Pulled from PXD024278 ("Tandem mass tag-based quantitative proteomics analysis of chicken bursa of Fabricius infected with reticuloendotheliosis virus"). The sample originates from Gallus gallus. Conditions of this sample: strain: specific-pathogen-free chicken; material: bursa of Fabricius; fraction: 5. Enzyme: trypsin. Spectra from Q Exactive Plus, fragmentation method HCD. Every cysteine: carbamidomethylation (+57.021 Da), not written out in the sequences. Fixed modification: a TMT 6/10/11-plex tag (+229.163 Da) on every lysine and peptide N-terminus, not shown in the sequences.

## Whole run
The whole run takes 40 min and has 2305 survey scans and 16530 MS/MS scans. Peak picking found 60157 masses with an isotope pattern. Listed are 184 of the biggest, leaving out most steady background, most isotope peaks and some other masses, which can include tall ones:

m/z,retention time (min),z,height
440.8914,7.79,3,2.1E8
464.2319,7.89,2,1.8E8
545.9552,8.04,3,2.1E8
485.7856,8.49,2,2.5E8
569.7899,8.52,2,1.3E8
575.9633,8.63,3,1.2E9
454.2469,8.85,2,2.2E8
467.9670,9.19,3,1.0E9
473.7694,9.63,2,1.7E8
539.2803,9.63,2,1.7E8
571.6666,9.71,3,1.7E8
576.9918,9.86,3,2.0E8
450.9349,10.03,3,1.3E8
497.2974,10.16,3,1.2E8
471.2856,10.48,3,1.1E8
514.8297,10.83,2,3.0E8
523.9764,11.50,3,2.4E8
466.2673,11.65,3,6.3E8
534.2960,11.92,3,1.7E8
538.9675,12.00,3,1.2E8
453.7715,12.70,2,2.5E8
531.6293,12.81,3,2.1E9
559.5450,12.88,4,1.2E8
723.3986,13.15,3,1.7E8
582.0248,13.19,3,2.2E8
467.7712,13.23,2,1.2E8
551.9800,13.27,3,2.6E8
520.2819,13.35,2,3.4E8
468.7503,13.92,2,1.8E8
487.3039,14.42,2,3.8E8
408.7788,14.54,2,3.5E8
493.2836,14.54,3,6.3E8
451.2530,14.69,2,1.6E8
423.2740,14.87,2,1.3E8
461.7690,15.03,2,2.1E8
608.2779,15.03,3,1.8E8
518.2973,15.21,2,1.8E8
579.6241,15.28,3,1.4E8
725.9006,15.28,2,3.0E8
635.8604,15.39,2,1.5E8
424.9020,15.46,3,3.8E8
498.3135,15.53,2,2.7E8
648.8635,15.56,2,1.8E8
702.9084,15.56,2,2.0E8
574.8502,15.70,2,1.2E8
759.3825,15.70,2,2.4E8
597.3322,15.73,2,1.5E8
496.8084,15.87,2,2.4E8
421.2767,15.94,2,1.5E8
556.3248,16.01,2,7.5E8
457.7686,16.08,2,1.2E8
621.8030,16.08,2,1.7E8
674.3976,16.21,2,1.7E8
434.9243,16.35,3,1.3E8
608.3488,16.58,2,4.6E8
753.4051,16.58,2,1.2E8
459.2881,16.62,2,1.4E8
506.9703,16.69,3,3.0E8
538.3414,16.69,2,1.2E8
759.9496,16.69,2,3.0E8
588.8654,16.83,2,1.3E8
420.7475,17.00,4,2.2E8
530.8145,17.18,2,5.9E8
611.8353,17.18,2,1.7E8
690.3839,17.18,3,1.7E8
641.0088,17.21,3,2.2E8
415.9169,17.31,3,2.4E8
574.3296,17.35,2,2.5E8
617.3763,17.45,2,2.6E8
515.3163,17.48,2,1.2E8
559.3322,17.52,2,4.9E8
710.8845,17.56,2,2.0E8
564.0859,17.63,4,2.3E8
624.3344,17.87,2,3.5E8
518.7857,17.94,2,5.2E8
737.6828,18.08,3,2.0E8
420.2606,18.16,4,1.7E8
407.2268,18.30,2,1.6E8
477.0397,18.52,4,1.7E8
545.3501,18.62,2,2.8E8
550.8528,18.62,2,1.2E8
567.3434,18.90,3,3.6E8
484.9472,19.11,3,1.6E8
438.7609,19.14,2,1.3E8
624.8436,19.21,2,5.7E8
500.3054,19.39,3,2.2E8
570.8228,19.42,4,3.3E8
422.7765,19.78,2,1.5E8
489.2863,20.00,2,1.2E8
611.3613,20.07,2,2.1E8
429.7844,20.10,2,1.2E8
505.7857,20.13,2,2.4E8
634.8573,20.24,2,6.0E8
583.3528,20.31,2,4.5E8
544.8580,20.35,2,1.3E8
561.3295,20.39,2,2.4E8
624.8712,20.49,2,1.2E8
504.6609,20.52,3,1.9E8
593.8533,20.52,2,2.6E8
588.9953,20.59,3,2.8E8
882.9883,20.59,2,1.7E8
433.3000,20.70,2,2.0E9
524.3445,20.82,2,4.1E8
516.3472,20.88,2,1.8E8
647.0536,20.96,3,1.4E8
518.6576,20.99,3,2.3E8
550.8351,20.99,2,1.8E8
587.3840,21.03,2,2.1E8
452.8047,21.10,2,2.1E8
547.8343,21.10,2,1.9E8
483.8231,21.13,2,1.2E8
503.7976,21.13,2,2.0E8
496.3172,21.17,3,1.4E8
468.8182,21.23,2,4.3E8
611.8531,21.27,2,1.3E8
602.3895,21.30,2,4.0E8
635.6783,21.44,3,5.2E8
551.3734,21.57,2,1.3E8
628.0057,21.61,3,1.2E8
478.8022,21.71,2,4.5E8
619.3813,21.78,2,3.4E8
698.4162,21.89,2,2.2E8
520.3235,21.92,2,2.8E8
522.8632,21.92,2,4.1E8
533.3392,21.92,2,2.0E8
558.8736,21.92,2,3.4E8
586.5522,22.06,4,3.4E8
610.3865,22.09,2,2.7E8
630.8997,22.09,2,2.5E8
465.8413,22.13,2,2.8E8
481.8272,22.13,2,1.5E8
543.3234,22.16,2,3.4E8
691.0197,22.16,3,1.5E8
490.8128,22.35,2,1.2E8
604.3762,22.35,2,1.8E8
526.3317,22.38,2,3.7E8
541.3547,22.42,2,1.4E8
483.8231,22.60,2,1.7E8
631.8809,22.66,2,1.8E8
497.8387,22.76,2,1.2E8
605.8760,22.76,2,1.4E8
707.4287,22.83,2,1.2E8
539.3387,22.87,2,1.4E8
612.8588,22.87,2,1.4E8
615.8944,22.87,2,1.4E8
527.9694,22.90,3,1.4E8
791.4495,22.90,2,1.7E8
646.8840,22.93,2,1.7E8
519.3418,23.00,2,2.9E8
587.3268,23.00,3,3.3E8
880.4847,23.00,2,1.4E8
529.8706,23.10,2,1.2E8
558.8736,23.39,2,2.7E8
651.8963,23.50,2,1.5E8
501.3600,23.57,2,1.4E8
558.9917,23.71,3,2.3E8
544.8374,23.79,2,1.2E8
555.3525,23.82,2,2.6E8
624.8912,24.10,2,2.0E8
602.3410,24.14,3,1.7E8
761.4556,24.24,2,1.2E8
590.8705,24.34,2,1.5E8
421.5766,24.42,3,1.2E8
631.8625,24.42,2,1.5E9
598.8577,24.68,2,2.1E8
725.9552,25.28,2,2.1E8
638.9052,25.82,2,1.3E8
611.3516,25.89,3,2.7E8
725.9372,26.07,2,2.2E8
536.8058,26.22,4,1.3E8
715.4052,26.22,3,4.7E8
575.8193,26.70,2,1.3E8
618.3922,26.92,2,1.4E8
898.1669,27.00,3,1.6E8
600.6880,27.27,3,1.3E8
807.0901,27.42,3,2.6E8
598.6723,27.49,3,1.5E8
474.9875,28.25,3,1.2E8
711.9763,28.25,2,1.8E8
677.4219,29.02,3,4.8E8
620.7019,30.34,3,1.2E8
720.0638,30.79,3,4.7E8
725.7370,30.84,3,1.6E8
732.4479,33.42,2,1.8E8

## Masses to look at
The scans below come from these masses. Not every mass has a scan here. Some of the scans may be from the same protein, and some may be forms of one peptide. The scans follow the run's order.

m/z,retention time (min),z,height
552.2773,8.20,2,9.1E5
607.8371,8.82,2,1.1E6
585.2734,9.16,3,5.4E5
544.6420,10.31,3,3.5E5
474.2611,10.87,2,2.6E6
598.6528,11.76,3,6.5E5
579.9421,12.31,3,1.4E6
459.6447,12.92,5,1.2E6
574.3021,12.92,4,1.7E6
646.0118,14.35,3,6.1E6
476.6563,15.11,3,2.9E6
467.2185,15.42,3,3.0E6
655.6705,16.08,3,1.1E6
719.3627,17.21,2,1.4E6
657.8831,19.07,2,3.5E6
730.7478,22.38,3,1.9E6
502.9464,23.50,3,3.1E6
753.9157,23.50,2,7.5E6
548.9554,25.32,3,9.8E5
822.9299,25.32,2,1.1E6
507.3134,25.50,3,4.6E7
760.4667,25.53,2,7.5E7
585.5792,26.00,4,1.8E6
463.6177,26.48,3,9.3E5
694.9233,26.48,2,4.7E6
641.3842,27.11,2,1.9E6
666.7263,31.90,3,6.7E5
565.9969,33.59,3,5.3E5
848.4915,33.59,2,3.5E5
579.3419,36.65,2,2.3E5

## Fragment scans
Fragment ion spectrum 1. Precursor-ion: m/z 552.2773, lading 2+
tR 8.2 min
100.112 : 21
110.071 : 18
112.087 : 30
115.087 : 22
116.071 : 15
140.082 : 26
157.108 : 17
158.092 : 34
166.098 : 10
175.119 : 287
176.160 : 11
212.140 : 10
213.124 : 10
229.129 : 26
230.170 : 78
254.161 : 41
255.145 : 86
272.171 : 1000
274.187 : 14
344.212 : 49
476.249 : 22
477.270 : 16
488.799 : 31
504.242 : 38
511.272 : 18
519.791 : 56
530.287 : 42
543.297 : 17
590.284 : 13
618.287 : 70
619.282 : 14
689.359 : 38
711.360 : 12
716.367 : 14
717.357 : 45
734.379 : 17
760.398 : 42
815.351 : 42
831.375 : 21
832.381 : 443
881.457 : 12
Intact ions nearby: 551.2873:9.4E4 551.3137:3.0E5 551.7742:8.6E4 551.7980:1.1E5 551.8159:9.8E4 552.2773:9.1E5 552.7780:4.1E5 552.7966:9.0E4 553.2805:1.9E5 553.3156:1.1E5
Sequence: NCNVDPR - 0.98
From: Hsp90 co-chaperone Cdc37-like 1 (CDC37L1, F1NH83)
Labelled peaks: Imm-R-17 (112.09), y1-18 (157.11), y1-17 (158.09), y1 (175.12), whole tag (230.17), y2-18 (254.16), y2-17 (255.15), y2 (272.17), b1 (344.21), a2 (476.25), b2 (504.24), b3 (618.29), a4 (689.36), b4 (717.36), b5-17 (815.35), b5 (832.38)

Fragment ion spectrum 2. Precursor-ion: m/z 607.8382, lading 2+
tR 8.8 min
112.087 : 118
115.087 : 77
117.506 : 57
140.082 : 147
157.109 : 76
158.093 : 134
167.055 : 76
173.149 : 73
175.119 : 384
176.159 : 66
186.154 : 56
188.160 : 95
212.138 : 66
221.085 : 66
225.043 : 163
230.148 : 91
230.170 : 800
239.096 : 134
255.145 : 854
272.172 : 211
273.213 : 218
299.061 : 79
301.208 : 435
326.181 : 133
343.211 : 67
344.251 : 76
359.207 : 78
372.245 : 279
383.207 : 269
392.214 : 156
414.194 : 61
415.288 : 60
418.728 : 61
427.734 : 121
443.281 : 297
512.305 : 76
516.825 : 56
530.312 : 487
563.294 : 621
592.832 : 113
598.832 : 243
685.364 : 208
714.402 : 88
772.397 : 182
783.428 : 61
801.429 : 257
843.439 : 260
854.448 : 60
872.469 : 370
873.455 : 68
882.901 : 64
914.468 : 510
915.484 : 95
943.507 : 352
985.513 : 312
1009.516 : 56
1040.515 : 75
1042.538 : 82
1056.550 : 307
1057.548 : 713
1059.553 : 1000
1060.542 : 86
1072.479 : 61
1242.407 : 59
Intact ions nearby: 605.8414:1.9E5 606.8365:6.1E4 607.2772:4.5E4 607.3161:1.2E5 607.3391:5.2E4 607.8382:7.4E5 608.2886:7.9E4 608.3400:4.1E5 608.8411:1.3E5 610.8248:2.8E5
Sequence: AAASPSSAAPR - 0.99
From: Lysyl oxidase homolog (LOX, A0A8V0XAJ0)
Labelled peaks: Imm-R-17 (112.09), y1-18 (157.11), y1-17 (158.09), y1 (175.12), whole tag (230.17), y2-17 (255.15), y2 (272.17), a1 (273.21), b1 (301.21), y3-17 (326.18), y3 (343.21), a2 (344.25), b2 (372.25), a3 (415.29), b3 (443.28), b4-18 (512.31), b4 (530.31), parent-18^2 (598.83), y7 (685.36), b6 (714.40), y8 (772.40), b7-18 (783.43), b7 (801.43), y9 (843.44), b8-18 (854.45), b8 (872.47), y10 (914.47), b9 (943.51)

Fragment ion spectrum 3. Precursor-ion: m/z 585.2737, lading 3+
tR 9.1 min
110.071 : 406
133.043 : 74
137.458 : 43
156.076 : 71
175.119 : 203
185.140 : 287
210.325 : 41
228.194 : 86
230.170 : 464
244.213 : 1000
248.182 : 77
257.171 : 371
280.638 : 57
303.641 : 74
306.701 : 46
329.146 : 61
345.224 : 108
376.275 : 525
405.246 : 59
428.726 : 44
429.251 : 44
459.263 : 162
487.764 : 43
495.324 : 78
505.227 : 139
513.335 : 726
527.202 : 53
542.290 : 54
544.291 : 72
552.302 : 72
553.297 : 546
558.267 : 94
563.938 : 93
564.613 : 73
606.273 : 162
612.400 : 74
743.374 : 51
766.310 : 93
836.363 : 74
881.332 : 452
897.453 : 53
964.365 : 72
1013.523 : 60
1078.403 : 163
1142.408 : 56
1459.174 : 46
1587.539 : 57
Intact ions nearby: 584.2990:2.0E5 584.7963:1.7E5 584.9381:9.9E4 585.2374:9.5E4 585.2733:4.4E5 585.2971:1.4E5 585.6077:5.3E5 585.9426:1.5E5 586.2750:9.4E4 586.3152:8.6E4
Sequence: CDTCDM(+15.99)NVHK - 0.99
From: Protein kinase C (PRKCA, A0A8V1AMK5)
Labelled peaks: Imm-H (110.07), Imm-C(cam) (133.04), whole tag (230.17), y2^2 (257.17), y3^2 (306.70), y1 (376.28), y5-17^2 (428.73), y2-18 (495.32), b2 (505.23), y2 (513.34), parent-64^3 (563.94), b3 (606.27), y3 (612.40), b4 (766.31), b5 (881.33), b6-64 (964.37), b7 (1142.41)

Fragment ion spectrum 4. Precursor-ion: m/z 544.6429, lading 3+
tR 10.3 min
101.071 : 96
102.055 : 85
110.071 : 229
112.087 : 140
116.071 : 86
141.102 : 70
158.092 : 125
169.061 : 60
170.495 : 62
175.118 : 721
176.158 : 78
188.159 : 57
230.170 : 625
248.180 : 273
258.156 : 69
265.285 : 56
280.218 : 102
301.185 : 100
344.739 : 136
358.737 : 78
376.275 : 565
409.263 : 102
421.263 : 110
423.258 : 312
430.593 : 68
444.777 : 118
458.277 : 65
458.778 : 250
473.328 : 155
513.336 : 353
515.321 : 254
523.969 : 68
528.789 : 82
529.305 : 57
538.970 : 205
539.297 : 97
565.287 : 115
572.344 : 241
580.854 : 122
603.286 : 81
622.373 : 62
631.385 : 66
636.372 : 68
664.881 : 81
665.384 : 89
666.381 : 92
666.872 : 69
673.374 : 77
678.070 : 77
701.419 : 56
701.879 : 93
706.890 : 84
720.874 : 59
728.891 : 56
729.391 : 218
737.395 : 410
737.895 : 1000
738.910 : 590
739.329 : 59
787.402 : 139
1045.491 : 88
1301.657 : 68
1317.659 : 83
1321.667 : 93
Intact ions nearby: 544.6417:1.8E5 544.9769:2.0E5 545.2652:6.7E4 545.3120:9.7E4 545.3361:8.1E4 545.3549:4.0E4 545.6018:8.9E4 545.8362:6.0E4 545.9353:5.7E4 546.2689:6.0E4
Sequence: KEEALNQGER - 0.99
From: Hsp90 co-chaperone Cdc37-like 1 (CDC37L1, F1NH83)
Labelled peaks: Imm-Q (101.07), Imm-E (102.06), Imm-R-17 (112.09), y1-17 (158.09), y1 (175.12), whole tag (230.17), b2^2 (358.74), b3^2 (423.26), b4^2 (458.78), b5^2 (515.32), parent-17^3 (538.97), b6^2 (572.34), y5 (603.29), b7^2 (636.37), b8^2 (664.88), b8^2 isotope (665.38), b9^2 (729.39), y7 (787.40), y9 (1045.49)

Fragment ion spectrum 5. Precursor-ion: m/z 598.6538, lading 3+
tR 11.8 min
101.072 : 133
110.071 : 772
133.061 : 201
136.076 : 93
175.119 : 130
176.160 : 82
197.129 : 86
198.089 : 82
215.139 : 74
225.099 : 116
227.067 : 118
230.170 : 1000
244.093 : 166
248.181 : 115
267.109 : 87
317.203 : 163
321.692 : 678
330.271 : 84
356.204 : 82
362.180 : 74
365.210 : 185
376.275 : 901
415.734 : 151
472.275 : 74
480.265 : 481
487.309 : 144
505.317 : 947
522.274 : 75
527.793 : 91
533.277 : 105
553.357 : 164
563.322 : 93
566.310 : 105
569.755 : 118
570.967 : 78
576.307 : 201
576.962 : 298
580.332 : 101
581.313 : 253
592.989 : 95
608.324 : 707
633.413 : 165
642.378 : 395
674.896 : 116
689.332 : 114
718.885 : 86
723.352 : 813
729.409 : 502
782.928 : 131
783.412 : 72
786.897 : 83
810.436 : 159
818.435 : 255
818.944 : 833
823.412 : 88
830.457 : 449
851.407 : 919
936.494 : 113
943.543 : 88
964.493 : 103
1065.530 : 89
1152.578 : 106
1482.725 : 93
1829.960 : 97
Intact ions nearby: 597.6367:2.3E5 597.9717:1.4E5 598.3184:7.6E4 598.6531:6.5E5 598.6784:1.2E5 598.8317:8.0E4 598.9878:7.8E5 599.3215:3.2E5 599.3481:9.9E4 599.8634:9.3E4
Sequence: SYQN(+0.98)QITSHEK - 0.99
From: MIA SH3 domain ER export factor 2 (MIA2, A0A8V0XYE4)
Labelled peaks: Imm-Q (101.07), Imm-H (110.07), Imm-Y (136.08), internal-IT-18 (197.13), internal-IT (215.14), internal-SH (225.10), whole tag (230.17), internal-QN(+0.98) (244.09), internal-HE (267.11), b1 (317.20), y3^2 (321.69), y4-18^2 (356.20), y4^2 (365.21), y1 (376.28), y5^2 (415.73), y6^2 (472.28), b2 (480.27), y2-18 (487.31), y2 (505.32), y7-17^2 (527.79), a3 (580.33), b3 (608.32), y3 (642.38), b4 (723.35), y4 (729.41), a5 (823.41), y5 (830.46), b5 (851.41), a6 (936.49), y6 (943.54), b6 (964.49), b7 (1065.53), b8 (1152.58)

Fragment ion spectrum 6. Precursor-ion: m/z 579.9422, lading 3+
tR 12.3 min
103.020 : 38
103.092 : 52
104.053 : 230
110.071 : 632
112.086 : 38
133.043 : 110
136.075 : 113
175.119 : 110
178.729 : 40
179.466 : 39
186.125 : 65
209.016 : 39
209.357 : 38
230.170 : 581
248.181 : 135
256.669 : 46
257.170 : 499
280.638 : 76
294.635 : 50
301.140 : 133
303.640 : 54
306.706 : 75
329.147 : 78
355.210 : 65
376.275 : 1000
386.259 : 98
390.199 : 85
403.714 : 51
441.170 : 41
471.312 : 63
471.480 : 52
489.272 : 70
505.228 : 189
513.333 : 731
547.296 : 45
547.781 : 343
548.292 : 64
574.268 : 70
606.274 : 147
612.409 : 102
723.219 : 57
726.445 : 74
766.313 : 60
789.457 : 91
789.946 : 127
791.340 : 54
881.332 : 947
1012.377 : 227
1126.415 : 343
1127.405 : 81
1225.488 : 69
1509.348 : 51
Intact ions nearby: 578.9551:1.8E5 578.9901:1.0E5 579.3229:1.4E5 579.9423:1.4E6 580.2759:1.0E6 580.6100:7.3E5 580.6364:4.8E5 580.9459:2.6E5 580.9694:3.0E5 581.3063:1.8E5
Relative to scan 3, this peptide measures about 15.99 Da lighter. Shared peaks include that scan's b3, b4, b5, y1, y2, y2^2, y3 and y3^2. Moved by the same mass: scan 3's b7 to 1126.42.
Sequence: CDTCDMNVHK - 0.99
From: Protein kinase C (PRKCA, A0A8V1AMK5)
Labelled peaks: Imm-M (104.05), Imm-H (110.07), Imm-C(cam) (133.04), whole tag (230.17), y2^2 (257.17), y3^2 (306.71), y4-17^2 (355.21), y1 (376.28), b1 (390.20), b2 (505.23), y2 (513.33), parent-17^3 (574.27), b3 (606.27), y3 (612.41), y4 (726.45), b4 (766.31), b5 (881.33), b6 (1012.38), b7 (1126.42), b8 (1225.49)

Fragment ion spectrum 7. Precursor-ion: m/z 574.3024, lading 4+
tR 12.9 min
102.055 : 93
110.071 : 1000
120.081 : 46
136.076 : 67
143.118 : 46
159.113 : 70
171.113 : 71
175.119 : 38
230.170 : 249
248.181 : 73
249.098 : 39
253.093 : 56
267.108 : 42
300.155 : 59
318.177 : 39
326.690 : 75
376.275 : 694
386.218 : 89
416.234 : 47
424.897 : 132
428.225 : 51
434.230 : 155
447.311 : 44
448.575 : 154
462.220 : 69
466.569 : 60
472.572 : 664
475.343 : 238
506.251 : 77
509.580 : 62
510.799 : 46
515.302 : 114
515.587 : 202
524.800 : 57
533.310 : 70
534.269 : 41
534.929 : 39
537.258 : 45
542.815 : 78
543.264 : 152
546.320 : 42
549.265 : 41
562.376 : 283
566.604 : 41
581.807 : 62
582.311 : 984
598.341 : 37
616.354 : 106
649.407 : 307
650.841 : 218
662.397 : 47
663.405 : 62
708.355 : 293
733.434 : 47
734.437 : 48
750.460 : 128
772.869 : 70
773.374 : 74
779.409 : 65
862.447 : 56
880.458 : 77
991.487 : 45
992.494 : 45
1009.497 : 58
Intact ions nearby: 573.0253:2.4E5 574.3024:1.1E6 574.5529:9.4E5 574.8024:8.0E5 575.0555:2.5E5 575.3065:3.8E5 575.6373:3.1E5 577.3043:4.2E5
Sequence: HERPWLDHDETSSVK - 0.99
From: La ribonucleoprotein 1, translational regulator (LARP1, A0A8V0Z015)
Labelled peaks: Imm-E (102.06), Imm-H (110.07), whole tag (230.17), internal-DH (253.09), b3-17^2 (318.18), b3^2 (326.69), y1 (376.28), b8^3 (434.23), b9^3 (472.57), y2 (475.34), b10^3 (515.59), b6^2 (524.80), b11^3 (549.27), y3 (562.38), b7^2 (582.31), y4 (649.41), b8^2 (650.84), b9^2 (708.36), y5-17 (733.43), y5 (750.46), b10^2 (772.87), b10^2 isotope (773.37)

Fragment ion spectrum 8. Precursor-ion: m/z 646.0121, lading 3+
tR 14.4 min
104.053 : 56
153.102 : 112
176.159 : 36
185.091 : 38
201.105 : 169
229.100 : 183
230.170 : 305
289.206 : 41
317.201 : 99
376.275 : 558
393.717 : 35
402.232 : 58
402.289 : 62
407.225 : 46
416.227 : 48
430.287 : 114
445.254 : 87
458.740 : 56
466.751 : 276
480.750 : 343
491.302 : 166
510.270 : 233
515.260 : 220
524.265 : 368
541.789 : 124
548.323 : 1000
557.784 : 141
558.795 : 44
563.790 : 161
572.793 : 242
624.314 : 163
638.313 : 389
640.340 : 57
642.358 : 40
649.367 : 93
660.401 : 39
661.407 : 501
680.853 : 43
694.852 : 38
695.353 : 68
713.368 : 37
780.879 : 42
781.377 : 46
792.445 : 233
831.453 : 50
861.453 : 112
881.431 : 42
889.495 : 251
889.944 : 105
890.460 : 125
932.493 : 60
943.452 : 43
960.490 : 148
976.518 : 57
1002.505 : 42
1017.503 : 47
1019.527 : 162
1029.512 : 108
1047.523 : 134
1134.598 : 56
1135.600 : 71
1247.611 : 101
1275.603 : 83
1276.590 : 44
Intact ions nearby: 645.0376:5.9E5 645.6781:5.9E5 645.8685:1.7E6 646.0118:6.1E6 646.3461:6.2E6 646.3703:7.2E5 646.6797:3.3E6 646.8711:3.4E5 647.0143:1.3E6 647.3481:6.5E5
Sequence: REGTGTESPMIGDK - 0.99
From: peptidylprolyl isomerase (FKBP4, A0A3Q2U9P1)
Labelled peaks: Imm-M (104.05), internal-SP (185.09), internal-PM-28 (201.11), internal-PM (229.10), whole tag (230.17), y1 (376.28), b6-18^2 (407.23), b6^2 (416.23), y6^2 (445.25), b7^2 (480.75), y2 (491.30), b8-18^2 (515.26), b8^2 (524.27), y3 (548.32), b9-18^2 (563.79), b9^2 (572.79), b10^2 (638.31), parent-17^3 (640.34), y4 (661.41), b11^2 (694.85), b5-17 (713.37), b13^2 (780.88), b13^2 isotope (781.38), y5 (792.45), b6 (831.45), y6 (889.50), a7 (932.49), b7 (960.49), a8 (1019.53), b8-18 (1029.51), b8 (1047.52), b10 (1275.60)

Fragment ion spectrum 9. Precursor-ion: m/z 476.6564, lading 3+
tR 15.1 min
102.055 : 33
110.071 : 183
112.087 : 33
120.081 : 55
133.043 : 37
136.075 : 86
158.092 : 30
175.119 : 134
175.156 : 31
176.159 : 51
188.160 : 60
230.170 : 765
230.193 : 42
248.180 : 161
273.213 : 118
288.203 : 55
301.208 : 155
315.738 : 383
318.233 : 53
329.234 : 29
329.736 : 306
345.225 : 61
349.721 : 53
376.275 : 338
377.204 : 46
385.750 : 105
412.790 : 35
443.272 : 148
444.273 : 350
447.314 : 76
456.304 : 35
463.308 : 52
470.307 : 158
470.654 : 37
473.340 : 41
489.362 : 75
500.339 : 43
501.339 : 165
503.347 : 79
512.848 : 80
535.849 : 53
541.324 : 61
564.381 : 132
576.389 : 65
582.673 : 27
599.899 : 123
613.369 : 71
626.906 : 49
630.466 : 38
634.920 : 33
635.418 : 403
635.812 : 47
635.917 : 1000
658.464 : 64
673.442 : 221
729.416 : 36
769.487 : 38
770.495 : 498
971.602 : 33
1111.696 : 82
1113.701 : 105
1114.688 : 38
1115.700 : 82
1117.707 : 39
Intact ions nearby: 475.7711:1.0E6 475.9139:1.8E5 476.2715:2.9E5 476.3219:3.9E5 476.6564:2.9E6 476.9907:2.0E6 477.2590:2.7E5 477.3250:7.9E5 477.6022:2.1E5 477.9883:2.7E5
Sequence: AKPPSIK - 0.99
From: TNF alpha induced protein 2 (TNFAIP2, A0A8V0YSZ0)
Labelled peaks: whole tag (230.17), a1 (273.21), b1 (301.21), b2^2 (329.74), y1 (376.28), y5^2 (385.75), b5^2 (470.31), parent-18^3 (470.65), y2 (489.36), y6^2 (564.38), y3 (576.39), a2 (630.47), b2 (658.46), y4 (673.44), y5 (770.50)

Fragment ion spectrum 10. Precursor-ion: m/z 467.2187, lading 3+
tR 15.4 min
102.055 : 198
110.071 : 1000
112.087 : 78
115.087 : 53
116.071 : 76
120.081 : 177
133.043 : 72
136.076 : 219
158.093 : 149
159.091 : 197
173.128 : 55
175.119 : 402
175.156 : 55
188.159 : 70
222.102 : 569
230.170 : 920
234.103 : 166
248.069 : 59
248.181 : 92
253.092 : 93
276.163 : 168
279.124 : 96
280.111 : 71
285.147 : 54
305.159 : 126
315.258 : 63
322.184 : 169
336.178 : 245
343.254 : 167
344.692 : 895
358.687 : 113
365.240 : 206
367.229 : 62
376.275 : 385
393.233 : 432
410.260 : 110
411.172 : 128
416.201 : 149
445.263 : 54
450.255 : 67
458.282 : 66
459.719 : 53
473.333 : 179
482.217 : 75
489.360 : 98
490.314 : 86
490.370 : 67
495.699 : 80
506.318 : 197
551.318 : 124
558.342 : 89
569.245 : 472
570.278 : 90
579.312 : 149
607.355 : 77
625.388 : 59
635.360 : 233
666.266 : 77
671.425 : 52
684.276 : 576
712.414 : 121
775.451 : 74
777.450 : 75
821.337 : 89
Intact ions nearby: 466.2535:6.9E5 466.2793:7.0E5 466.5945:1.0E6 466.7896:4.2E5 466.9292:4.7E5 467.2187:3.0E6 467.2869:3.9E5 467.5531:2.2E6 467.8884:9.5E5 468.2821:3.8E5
Sequence: YWHDSCFR - 0.99
From: Four and a half LIM domains protein 1 (FHL1, A0A8V0YQA1)
Labelled peaks: Imm-H (110.07), Imm-R-17 (112.09), Imm-F (120.08), Imm-C(cam) (133.04), Imm-Y (136.08), y1-17 (158.09), Imm-W (159.09), y1 (175.12), whole tag (230.17), internal-SC (248.07), internal-HD (253.09), y2-17 (305.16), y2 (322.18), b3^2 (358.69), a1 (365.24), b1 (393.23), y6^2 (411.17), b4^2 (416.20), b5^2 (459.72), y3 (482.22), y7-17^2 (495.70), a2 (551.32), y4 (569.25), b2 (579.31), y5-18 (666.27), y5 (684.28), y6 (821.34)

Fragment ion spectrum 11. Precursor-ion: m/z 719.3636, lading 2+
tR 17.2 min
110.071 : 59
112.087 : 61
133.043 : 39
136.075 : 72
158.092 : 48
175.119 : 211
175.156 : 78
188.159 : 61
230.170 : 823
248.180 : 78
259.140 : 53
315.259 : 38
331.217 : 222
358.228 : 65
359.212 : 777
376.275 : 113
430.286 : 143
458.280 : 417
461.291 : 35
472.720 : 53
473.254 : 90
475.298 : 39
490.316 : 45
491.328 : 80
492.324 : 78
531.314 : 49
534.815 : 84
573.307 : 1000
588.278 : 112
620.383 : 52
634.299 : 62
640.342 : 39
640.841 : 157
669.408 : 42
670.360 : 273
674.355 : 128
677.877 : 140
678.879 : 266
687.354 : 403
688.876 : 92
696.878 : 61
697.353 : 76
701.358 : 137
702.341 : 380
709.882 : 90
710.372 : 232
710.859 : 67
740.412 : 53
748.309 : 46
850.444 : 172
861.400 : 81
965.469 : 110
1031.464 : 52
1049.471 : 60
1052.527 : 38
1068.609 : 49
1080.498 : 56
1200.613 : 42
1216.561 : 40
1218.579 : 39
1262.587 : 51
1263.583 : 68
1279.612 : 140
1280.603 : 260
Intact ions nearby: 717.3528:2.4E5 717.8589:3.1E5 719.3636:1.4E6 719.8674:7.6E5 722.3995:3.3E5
Sequence: QDDCLTSLTR - 0.99
From: E3 ubiquitin-protein ligase (UBR2, A0A8V0Z730)
Labelled peaks: Imm-R-17 (112.09), Imm-C(cam) (133.04), y1-17 (158.09), y1 (175.12), whole tag (230.17), y2-17 (259.14), b1 (358.23), b2 (473.25), b3 (588.28), b4 (748.31), y7 (850.44), b5 (861.40), y8 (965.47), b7-18 (1031.46), b7 (1049.47), y9 (1080.50)

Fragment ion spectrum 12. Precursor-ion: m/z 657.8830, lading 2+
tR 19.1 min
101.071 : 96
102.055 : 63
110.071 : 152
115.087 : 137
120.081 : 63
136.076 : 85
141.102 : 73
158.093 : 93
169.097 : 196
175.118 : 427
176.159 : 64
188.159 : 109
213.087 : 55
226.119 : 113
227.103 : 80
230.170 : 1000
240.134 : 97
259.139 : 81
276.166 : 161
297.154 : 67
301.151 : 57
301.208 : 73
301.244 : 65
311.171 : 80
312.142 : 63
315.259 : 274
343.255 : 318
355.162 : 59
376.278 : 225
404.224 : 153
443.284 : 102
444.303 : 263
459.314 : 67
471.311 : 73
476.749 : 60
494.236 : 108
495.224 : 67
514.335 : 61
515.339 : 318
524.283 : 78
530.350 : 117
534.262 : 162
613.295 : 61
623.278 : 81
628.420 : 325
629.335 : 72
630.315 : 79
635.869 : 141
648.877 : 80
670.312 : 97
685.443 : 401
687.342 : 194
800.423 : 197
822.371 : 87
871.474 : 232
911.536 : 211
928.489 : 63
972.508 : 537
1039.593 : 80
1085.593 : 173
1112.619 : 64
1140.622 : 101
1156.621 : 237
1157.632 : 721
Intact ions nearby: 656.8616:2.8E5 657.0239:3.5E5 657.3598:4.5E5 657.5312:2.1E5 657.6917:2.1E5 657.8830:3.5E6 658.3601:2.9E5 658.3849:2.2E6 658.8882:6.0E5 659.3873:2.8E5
Sequence: LTALGPEQTR - 0.99
From: E3 ubiquitin-protein ligase (UBR2, A0A8V0Z730)
Labelled peaks: Imm-Q (101.07), Imm-E (102.06), y1-17 (158.09), y1 (175.12), internal-PE (227.10), whole tag (230.17), y2-17 (259.14), y2 (276.17), a1 (315.26), b1 (343.26), internal-PEQ (355.16), y3 (404.22), b2 (444.30), b3 (515.34), y5-17 (613.30), b4 (628.42), y5 (630.32), parent-18^2 (648.88), y6-17 (670.31), b5 (685.44), y6 (687.34), y7 (800.42), b7 (911.54), y9 (972.51), b8 (1039.59)

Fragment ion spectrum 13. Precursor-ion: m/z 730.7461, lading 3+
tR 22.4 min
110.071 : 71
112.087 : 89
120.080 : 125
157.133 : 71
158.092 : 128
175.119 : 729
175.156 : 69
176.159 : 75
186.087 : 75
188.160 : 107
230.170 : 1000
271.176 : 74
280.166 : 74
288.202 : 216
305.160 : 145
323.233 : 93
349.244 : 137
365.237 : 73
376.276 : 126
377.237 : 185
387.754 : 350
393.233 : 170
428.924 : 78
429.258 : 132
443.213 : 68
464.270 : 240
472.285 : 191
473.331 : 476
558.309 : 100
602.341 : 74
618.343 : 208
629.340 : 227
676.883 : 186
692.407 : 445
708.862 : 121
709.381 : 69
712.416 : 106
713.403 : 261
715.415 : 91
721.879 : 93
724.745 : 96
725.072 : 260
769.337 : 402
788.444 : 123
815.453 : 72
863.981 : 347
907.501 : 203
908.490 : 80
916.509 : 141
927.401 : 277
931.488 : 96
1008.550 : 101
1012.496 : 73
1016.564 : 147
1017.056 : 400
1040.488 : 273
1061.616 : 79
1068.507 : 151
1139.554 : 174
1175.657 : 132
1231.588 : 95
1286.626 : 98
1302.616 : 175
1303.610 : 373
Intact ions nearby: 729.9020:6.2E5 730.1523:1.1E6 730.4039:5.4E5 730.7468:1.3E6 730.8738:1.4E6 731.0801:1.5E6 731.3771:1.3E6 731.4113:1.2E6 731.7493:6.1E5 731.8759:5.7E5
Sequence: FSPGIGQVNATDEIKR - 0.95
From: E3 ubiquitin-protein ligase (UBR2, A0A8V0Z730)
Labelled peaks: Imm-R-17 (112.09), Imm-F (120.08), y1-17 (158.09), y1 (175.12), whole tag (230.17), y3^2 (323.23), a1 (349.24), b1 (377.24), y4^2 (387.75), b2 (464.27), b4 (618.34), internal-DEIK (715.42), parent-18^3 (724.75), parent-17^3 (725.07), b6 (788.44), y13^2 (815.45), y14^2 (863.98), y15^2 (907.50), b7 (916.51), b15^2 (1008.55), y7 (1061.62), y8 (1175.66)
Another precursor seems to contribute: YCTDTGIVFR, 2+, precursor 730.87. Ions: y6 (692.41), b4 (769.34), b6 (927.40), b7 (1040.49), y9 (1068.51), b8 (1139.55), b9 (1286.63)

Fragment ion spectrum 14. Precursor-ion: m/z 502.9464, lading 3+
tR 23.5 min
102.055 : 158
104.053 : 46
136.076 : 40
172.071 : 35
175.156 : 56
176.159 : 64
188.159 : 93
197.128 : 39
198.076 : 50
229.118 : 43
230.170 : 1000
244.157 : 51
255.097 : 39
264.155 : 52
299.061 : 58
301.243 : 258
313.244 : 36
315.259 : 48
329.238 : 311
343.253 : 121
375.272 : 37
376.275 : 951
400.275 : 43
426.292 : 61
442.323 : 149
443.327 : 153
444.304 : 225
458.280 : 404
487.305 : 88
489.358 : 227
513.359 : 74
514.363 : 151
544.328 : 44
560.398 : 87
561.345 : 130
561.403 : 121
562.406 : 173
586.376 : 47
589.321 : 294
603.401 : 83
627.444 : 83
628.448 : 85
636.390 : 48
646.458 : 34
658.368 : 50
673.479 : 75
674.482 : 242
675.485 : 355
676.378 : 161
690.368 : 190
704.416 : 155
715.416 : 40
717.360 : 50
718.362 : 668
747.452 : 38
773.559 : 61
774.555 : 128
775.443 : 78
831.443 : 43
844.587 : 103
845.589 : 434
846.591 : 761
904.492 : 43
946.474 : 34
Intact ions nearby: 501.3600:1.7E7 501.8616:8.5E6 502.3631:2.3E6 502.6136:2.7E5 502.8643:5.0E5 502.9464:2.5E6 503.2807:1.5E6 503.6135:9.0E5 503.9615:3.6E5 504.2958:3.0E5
Sequence: LDMEIDGQK - 0.99
From: SWI/SNF-related matrix-associated actin-dependent regulator of chromatin subfamily B member 1 (SMARCB1, Q5ZK40)
Labelled peaks: Imm-E (102.06), Imm-M (104.05), whole tag (230.17), y2-17^2 (244.16), a1 (315.26), b1 (343.25), y1 (376.28), b2 (458.28), y2-17 (487.31), y3-17 (544.33), b3 (589.32), y4-18 (658.37), y4 (676.38), a4 (690.37), b4 (718.36), b5 (831.44), b6 (946.47)

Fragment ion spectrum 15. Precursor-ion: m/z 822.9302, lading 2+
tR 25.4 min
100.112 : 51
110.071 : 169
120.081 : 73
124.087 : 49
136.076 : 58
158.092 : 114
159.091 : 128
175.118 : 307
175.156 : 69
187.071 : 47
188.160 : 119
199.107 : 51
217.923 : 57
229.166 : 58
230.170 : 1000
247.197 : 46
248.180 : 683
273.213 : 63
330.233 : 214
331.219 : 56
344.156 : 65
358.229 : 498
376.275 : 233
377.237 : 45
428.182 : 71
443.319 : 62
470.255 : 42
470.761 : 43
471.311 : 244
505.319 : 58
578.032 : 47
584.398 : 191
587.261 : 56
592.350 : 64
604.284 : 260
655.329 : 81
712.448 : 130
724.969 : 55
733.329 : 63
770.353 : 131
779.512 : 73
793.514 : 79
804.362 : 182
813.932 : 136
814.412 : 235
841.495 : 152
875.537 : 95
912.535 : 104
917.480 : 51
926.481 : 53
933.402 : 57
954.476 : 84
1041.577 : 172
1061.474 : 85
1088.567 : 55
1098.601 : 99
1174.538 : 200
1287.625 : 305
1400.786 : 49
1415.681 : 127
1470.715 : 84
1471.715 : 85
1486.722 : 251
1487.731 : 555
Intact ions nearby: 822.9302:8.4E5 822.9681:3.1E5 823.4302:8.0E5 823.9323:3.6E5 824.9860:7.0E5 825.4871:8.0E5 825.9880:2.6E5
Sequence: QLLQEAEGWGER - 0.99
From: MIA SH3 domain ER export factor 2 (MIA2, A0A8V0XYE4)
Labelled peaks: y1-17 (158.09), Imm-W (159.09), y1 (175.12), internal-EG (187.07), whole tag (230.17), a1 (330.23), y3-17 (344.16), b1 (358.23), a2 (443.32), b2 (471.31), b3 (584.40), y5-17 (587.26), y5 (604.28), b4 (712.45), y6 (733.33), y7 (804.36), parent-18^2 (813.93), parent-17^2 (814.41), b5 (841.50), b6 (912.54), y8 (933.40), b7 (1041.58), y9 (1061.47), b8 (1098.60), y10 (1174.54), y11 (1287.63), b11 (1470.72), b11 isotope (1471.72)

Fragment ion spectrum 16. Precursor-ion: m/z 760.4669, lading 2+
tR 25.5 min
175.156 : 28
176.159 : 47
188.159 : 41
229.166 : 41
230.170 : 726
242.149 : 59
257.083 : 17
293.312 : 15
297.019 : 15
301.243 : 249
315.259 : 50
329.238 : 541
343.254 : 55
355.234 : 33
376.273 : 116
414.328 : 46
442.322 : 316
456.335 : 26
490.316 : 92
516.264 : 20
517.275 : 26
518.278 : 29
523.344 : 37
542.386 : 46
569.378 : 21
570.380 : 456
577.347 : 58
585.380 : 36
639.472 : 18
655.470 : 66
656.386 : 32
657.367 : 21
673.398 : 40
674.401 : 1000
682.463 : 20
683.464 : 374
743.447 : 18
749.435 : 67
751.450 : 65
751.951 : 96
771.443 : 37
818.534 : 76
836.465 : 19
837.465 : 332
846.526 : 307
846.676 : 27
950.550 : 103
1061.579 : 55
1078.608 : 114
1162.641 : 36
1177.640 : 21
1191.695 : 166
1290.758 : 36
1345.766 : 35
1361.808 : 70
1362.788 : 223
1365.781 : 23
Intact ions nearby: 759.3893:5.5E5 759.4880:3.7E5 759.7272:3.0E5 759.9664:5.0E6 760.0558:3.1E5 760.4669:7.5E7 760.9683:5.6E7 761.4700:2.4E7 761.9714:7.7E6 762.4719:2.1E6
Sequence: VIQLYPSNK - 0.99
From: peptidylprolyl isomerase (FKBP4, A0A3Q2U9P1)
Labelled peaks: whole tag (230.17), internal-IQ (242.15), a1 (301.24), b1 (329.24), internal-IQL (355.23), y1 (376.27), a2 (414.33), b2 (442.32), y2 (490.32), a3 (542.39), b3 (570.38), y3 (577.35), a4 (655.47), y4-18 (656.39), y4 (674.40), b4 (683.46), parent-17^2 (751.95), a5 (818.53), y5 (837.47), b5 (846.53), y6 (950.55), y7-17 (1061.58), y7 (1078.61), y8 (1191.70)

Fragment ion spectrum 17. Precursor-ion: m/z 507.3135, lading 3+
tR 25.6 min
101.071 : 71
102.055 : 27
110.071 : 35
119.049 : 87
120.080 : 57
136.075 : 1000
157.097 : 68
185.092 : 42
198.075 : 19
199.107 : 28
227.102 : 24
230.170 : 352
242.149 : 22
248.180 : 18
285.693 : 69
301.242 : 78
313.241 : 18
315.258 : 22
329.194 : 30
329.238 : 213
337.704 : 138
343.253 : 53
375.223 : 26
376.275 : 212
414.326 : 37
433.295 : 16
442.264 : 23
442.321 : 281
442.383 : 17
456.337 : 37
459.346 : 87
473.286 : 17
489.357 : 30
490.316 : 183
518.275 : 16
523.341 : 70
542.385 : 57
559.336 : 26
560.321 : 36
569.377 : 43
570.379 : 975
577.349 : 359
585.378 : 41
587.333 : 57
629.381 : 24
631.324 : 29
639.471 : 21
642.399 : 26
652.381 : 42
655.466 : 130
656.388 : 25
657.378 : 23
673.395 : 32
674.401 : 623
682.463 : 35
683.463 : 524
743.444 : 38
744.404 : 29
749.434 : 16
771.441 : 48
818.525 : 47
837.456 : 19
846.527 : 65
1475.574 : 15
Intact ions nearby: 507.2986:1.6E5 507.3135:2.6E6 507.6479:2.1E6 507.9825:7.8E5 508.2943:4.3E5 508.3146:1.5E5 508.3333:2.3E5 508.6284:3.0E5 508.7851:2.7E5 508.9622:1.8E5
Same neutral mass as scan 16, in a different charge state and at about the same time. Shared peaks include scan 16's b3, b4, b5, y1, y2, y3, y4 and y5.
Sequence: VIQLYPSNK - 0.99
From: peptidylprolyl isomerase (FKBP4, A0A3Q2U9P1)
Labelled peaks: Imm-Q (101.07), Imm-Y (136.08), internal-PS-28 (157.10), internal-PS (185.09), whole tag (230.17), internal-IQ (242.15), a1 (301.24), y4-17^2 (329.19), b1 (329.24), y4^2 (337.70), y1 (376.28), a2 (414.33), b2 (442.32), y2-17 (473.29), y2 (490.32), a3 (542.39), y3-18 (559.34), y3-17 (560.32), b3 (570.38), y3 (577.35), a4 (655.47), y4-18 (656.39), y4-17 (657.38), y4 (674.40), b4 (683.46), a5 (818.53), y5 (837.46), b5 (846.53)
Another precursor seems to contribute: IIEGEPEFK, 3+, precursor 507.30. Ions: b2 (456.34), y2 (523.34), b3 (585.38), b4 (642.40), y3 (652.38), y4 (749.43), b5 (771.44)

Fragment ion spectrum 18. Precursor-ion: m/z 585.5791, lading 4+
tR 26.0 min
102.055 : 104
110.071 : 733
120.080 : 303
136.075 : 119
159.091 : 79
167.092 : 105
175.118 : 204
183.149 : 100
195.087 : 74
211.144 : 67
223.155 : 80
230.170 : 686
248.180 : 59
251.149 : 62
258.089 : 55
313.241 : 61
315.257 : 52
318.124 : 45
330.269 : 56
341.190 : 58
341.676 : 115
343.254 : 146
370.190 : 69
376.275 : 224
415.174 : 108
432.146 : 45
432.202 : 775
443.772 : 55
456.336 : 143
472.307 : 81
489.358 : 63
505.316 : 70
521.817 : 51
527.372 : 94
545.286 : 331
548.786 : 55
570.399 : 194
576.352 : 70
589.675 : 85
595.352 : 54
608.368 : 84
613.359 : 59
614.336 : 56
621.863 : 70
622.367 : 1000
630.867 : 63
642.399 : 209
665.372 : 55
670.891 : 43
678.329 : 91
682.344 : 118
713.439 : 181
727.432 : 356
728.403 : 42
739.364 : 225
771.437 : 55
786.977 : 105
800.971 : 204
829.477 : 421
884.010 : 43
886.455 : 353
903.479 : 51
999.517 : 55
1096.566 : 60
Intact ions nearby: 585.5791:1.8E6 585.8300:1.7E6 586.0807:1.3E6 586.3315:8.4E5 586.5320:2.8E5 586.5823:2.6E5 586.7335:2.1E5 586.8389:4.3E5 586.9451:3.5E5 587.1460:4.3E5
Sequence: ILADEDKPLFGHLPCR - 0.99
From: E3 ubiquitin-protein ligase (UBR2, A0A8V0Z730)
Labelled peaks: Imm-E (102.06), Imm-H (110.07), Imm-F (120.08), internal-GH-28 (167.09), y1 (175.12), internal-PL-28 (183.15), internal-GH (195.09), internal-PL (211.14), internal-HL-28 (223.16), whole tag (230.17), internal-HL (251.15), internal-PC (258.09), a1 (315.26), y2-17 (318.12), y5^2 (341.68), b1 (343.25), y6^2 (370.19), y3-17 (415.17), y3 (432.20), b2 (456.34), b3 (527.37), y4 (545.29), y9^2 (548.79), b7-18^2 (613.36), b7^2 (622.37), b4 (642.40), internal-PLFGHL (665.37), b8^2 (670.89), y5 (682.34), b9^2 (727.43), y6 (739.36), b5 (771.44), b10^2 (800.97), b11^2 (829.48), b6 (886.46), y8 (999.52), y9 (1096.57)

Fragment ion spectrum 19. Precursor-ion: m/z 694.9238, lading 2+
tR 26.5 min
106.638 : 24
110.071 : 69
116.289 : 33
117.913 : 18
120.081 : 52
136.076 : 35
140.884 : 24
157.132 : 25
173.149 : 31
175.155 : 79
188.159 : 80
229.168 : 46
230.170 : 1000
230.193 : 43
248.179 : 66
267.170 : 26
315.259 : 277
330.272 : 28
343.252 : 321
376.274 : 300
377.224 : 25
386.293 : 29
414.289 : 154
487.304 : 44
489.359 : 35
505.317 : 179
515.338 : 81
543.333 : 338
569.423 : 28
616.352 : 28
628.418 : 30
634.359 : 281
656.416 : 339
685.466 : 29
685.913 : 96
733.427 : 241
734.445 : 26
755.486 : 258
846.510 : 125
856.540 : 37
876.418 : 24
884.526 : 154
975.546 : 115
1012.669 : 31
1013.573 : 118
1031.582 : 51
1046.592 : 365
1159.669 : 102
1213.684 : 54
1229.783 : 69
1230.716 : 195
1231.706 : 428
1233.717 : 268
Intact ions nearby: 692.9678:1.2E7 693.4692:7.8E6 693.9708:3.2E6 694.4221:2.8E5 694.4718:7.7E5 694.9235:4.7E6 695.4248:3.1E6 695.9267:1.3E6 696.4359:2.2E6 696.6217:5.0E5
Sequence: IAELVEEK - 0.99
From: MIA SH3 domain ER export factor 2 (MIA2, A0A8V0XYE4)
Labelled peaks: whole tag (230.17), a1 (315.26), b1 (343.25), y1 (376.27), a2 (386.29), b2 (414.29), y2-18 (487.30), y2 (505.32), a3 (515.34), b3 (543.33), y3-18 (616.35), a4 (628.42), y3 (634.36), b4 (656.42), parent-18^2 (685.91), y4 (733.43), b5 (755.49), y5 (846.51), b6 (884.53), y6 (975.55), b7 (1013.57), y7 (1046.59)

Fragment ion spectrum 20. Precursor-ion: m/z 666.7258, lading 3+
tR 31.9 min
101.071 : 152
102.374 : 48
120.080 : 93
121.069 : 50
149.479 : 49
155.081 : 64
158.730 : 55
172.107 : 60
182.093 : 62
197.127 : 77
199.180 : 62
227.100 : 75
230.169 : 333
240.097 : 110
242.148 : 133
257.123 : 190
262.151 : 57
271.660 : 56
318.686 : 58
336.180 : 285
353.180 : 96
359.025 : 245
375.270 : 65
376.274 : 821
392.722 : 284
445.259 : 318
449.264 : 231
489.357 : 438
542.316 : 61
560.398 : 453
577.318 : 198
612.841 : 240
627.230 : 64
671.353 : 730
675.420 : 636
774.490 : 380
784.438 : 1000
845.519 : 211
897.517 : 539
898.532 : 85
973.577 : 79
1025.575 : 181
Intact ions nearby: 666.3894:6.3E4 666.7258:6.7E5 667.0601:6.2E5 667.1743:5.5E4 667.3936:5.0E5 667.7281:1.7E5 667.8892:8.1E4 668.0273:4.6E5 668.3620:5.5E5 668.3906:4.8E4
Sequence: TNPELLQQAVDALK - 0.99
From: TNF alpha induced protein 2 (TNFAIP2, A0A8V0YSZ0)
Labelled peaks: Imm-Q (101.07), internal-PE (227.10), whole tag (230.17), internal-LQ (242.15), internal-QQ (257.12), y1 (376.27), b2 (445.26), y2 (489.36), b3 (542.32), y3 (560.40), b4 (671.35), y4 (675.42), y5 (774.49), b5 (784.44), y6 (845.52), b6 (897.52), y7 (973.58), b7 (1025.58)

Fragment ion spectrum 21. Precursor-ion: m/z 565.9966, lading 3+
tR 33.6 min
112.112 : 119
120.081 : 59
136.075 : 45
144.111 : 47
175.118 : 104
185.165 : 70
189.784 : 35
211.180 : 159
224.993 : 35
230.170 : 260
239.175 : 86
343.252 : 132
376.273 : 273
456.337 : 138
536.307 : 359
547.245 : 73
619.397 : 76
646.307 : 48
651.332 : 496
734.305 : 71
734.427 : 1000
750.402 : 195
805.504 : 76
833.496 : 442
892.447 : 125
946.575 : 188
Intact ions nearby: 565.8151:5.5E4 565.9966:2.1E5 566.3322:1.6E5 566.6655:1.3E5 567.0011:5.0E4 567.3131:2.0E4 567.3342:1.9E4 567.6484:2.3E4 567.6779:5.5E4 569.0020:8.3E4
Sequence: LLYDVLVDCK - 0.99
From: Eukaryotic translation initiation factor 3 subunit M (EIF3M, Q5ZJ64)
Labelled peaks: Imm-Y (136.08), whole tag (230.17), b1 (343.25), y1 (376.27), b2 (456.34), y2 (536.31), b3 (619.40), y3 (651.33), b4 (734.43), y4 (750.40), a5 (805.50), b5 (833.50), b6 (946.58)

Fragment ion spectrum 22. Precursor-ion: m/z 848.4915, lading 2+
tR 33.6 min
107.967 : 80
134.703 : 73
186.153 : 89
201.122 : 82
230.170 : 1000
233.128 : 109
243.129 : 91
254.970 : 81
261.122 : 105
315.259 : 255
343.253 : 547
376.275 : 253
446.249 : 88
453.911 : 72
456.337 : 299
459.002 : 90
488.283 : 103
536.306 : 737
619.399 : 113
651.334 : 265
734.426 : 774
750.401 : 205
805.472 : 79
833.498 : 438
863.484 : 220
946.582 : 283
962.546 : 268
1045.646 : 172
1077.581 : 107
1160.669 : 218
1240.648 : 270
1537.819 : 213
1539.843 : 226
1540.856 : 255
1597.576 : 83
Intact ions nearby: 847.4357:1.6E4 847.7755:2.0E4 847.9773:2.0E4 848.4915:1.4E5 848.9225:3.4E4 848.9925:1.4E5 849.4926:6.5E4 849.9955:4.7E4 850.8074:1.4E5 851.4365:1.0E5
The same neutral mass as scan 21, in a different charge state and at about the same time. The peaks in common include scan 21's b3, b4, b5, b6, y1, y2, y3 and y4.
Sequence: LLYDVLVDCK - 0.99
From: Eukaryotic translation initiation factor 3 subunit M (EIF3M, Q5ZJ64)
Labelled peaks: whole tag (230.17), a1 (315.26), b1 (343.25), y1 (376.28), b2 (456.34), y2 (536.31), b3 (619.40), y3 (651.33), b4 (734.43), y4 (750.40), b5 (833.50), y5 (863.48), b6 (946.58), y6 (962.55), b7 (1045.65), y7 (1077.58), b8 (1160.67), y8 (1240.65)

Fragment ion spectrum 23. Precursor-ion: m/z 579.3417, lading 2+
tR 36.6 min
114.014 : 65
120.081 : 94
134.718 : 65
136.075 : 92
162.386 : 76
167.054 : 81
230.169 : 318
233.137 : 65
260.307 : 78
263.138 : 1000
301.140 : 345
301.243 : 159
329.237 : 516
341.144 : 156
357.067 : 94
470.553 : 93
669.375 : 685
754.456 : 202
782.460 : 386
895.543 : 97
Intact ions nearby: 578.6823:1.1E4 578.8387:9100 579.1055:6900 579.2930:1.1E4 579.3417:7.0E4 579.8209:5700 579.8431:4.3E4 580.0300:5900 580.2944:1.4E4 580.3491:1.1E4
Sequence: VPENLLPF - 0.98
From: Ubiquitin conjugation factor E4 A (UBE4A, A0A8V0ZZ44)
Labelled peaks: Imm-F (120.08), whole tag (230.17), y2 (263.14), a1 (301.24), b1 (329.24), internal-PEN (341.14), b4 (669.38), b5 (782.46), b6 (895.54)

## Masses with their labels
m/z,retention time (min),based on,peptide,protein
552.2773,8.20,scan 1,NCNVDPR,CDC37L1
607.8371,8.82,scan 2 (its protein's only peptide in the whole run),AAASPSSAAPR,LOX (rests on one peptide)
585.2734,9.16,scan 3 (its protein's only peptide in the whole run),CDTCDM(+15.99)NVHK,PRKCA (rests on one peptide)
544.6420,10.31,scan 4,KEEALNQGER,CDC37L1
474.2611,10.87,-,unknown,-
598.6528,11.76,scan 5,SYQN(+0.98)QITSHEK,MIA2
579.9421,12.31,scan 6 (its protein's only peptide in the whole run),CDTCDMNVHK,PRKCA (rests on one peptide)
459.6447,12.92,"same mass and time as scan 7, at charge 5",HERPWLDHDETSSVK,LARP1
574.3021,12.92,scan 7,HERPWLDHDETSSVK,LARP1
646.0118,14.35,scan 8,REGTGTESPMIGDK,FKBP4
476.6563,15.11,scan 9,AKPPSIK,TNFAIP2
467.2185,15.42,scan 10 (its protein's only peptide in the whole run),YWHDSCFR,FHL1 (rests on one peptide)
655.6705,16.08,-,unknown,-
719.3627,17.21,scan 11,QDDCLTSLTR,UBR2
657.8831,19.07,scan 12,LTALGPEQTR,UBR2
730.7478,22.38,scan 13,FSPGIGQVNATDEIKR,UBR2
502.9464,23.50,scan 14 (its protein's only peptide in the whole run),LDMEIDGQK,SMARCB1 (rests on one peptide)
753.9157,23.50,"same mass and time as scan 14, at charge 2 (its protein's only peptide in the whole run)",LDMEIDGQK,SMARCB1 (rests on one peptide)
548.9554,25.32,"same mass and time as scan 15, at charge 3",QLLQEAEGWGER,MIA2
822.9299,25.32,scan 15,QLLQEAEGWGER,MIA2
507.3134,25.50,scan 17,VIQLYPSNK,FKBP4
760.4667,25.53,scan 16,VIQLYPSNK,FKBP4
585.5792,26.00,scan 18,ILADEDKPLFGHLPCR,UBR2
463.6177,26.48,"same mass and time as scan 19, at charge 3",IAELVEEK,MIA2
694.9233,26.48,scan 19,IAELVEEK,MIA2
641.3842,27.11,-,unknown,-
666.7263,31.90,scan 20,TNPELLQQAVDALK,TNFAIP2
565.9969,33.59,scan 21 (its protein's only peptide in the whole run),LLYDVLVDCK,EIF3M (rests on one peptide)
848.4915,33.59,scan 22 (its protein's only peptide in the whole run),LLYDVLVDCK,EIF3M (rests on one peptide)
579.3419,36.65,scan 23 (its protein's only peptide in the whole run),VPENLLPF,UBE4A (rests on one peptide)

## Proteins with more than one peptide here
- Scans 1 and 4: 2 peptides of Hsp90 co-chaperone Cdc37-like 1 (CDC37L1, F1NH83). These scans cover residues 101-110 and 219-225 of its 310 residues.
- Scans 5, 15 and 19: 3 peptides of MIA SH3 domain ER export factor 2 (MIA2, A0A8V0XYE4). These scans cover residues 668-675, 807-818 and 1032-1042 of its 1388 residues.
- Scans 8, 16 and 17: 2 peptides of peptidylprolyl isomerase (FKBP4, A0A3Q2U9P1). These scans cover residues 32-45 and 372-380 of its 464 residues.
- Scans 9 and 20: 2 peptides of TNF alpha induced protein 2 (TNFAIP2, A0A8V0YSZ0). These scans cover residues 107-113 and 176-189 of its 688 residues.
- Scans 11, 12, 13 and 18: 4 peptides of E3 ubiquitin-protein ligase (UBR2, A0A8V0Z730). These scans cover residues 797-812, 1122-1131 and 1375-1400 of its 1784 residues.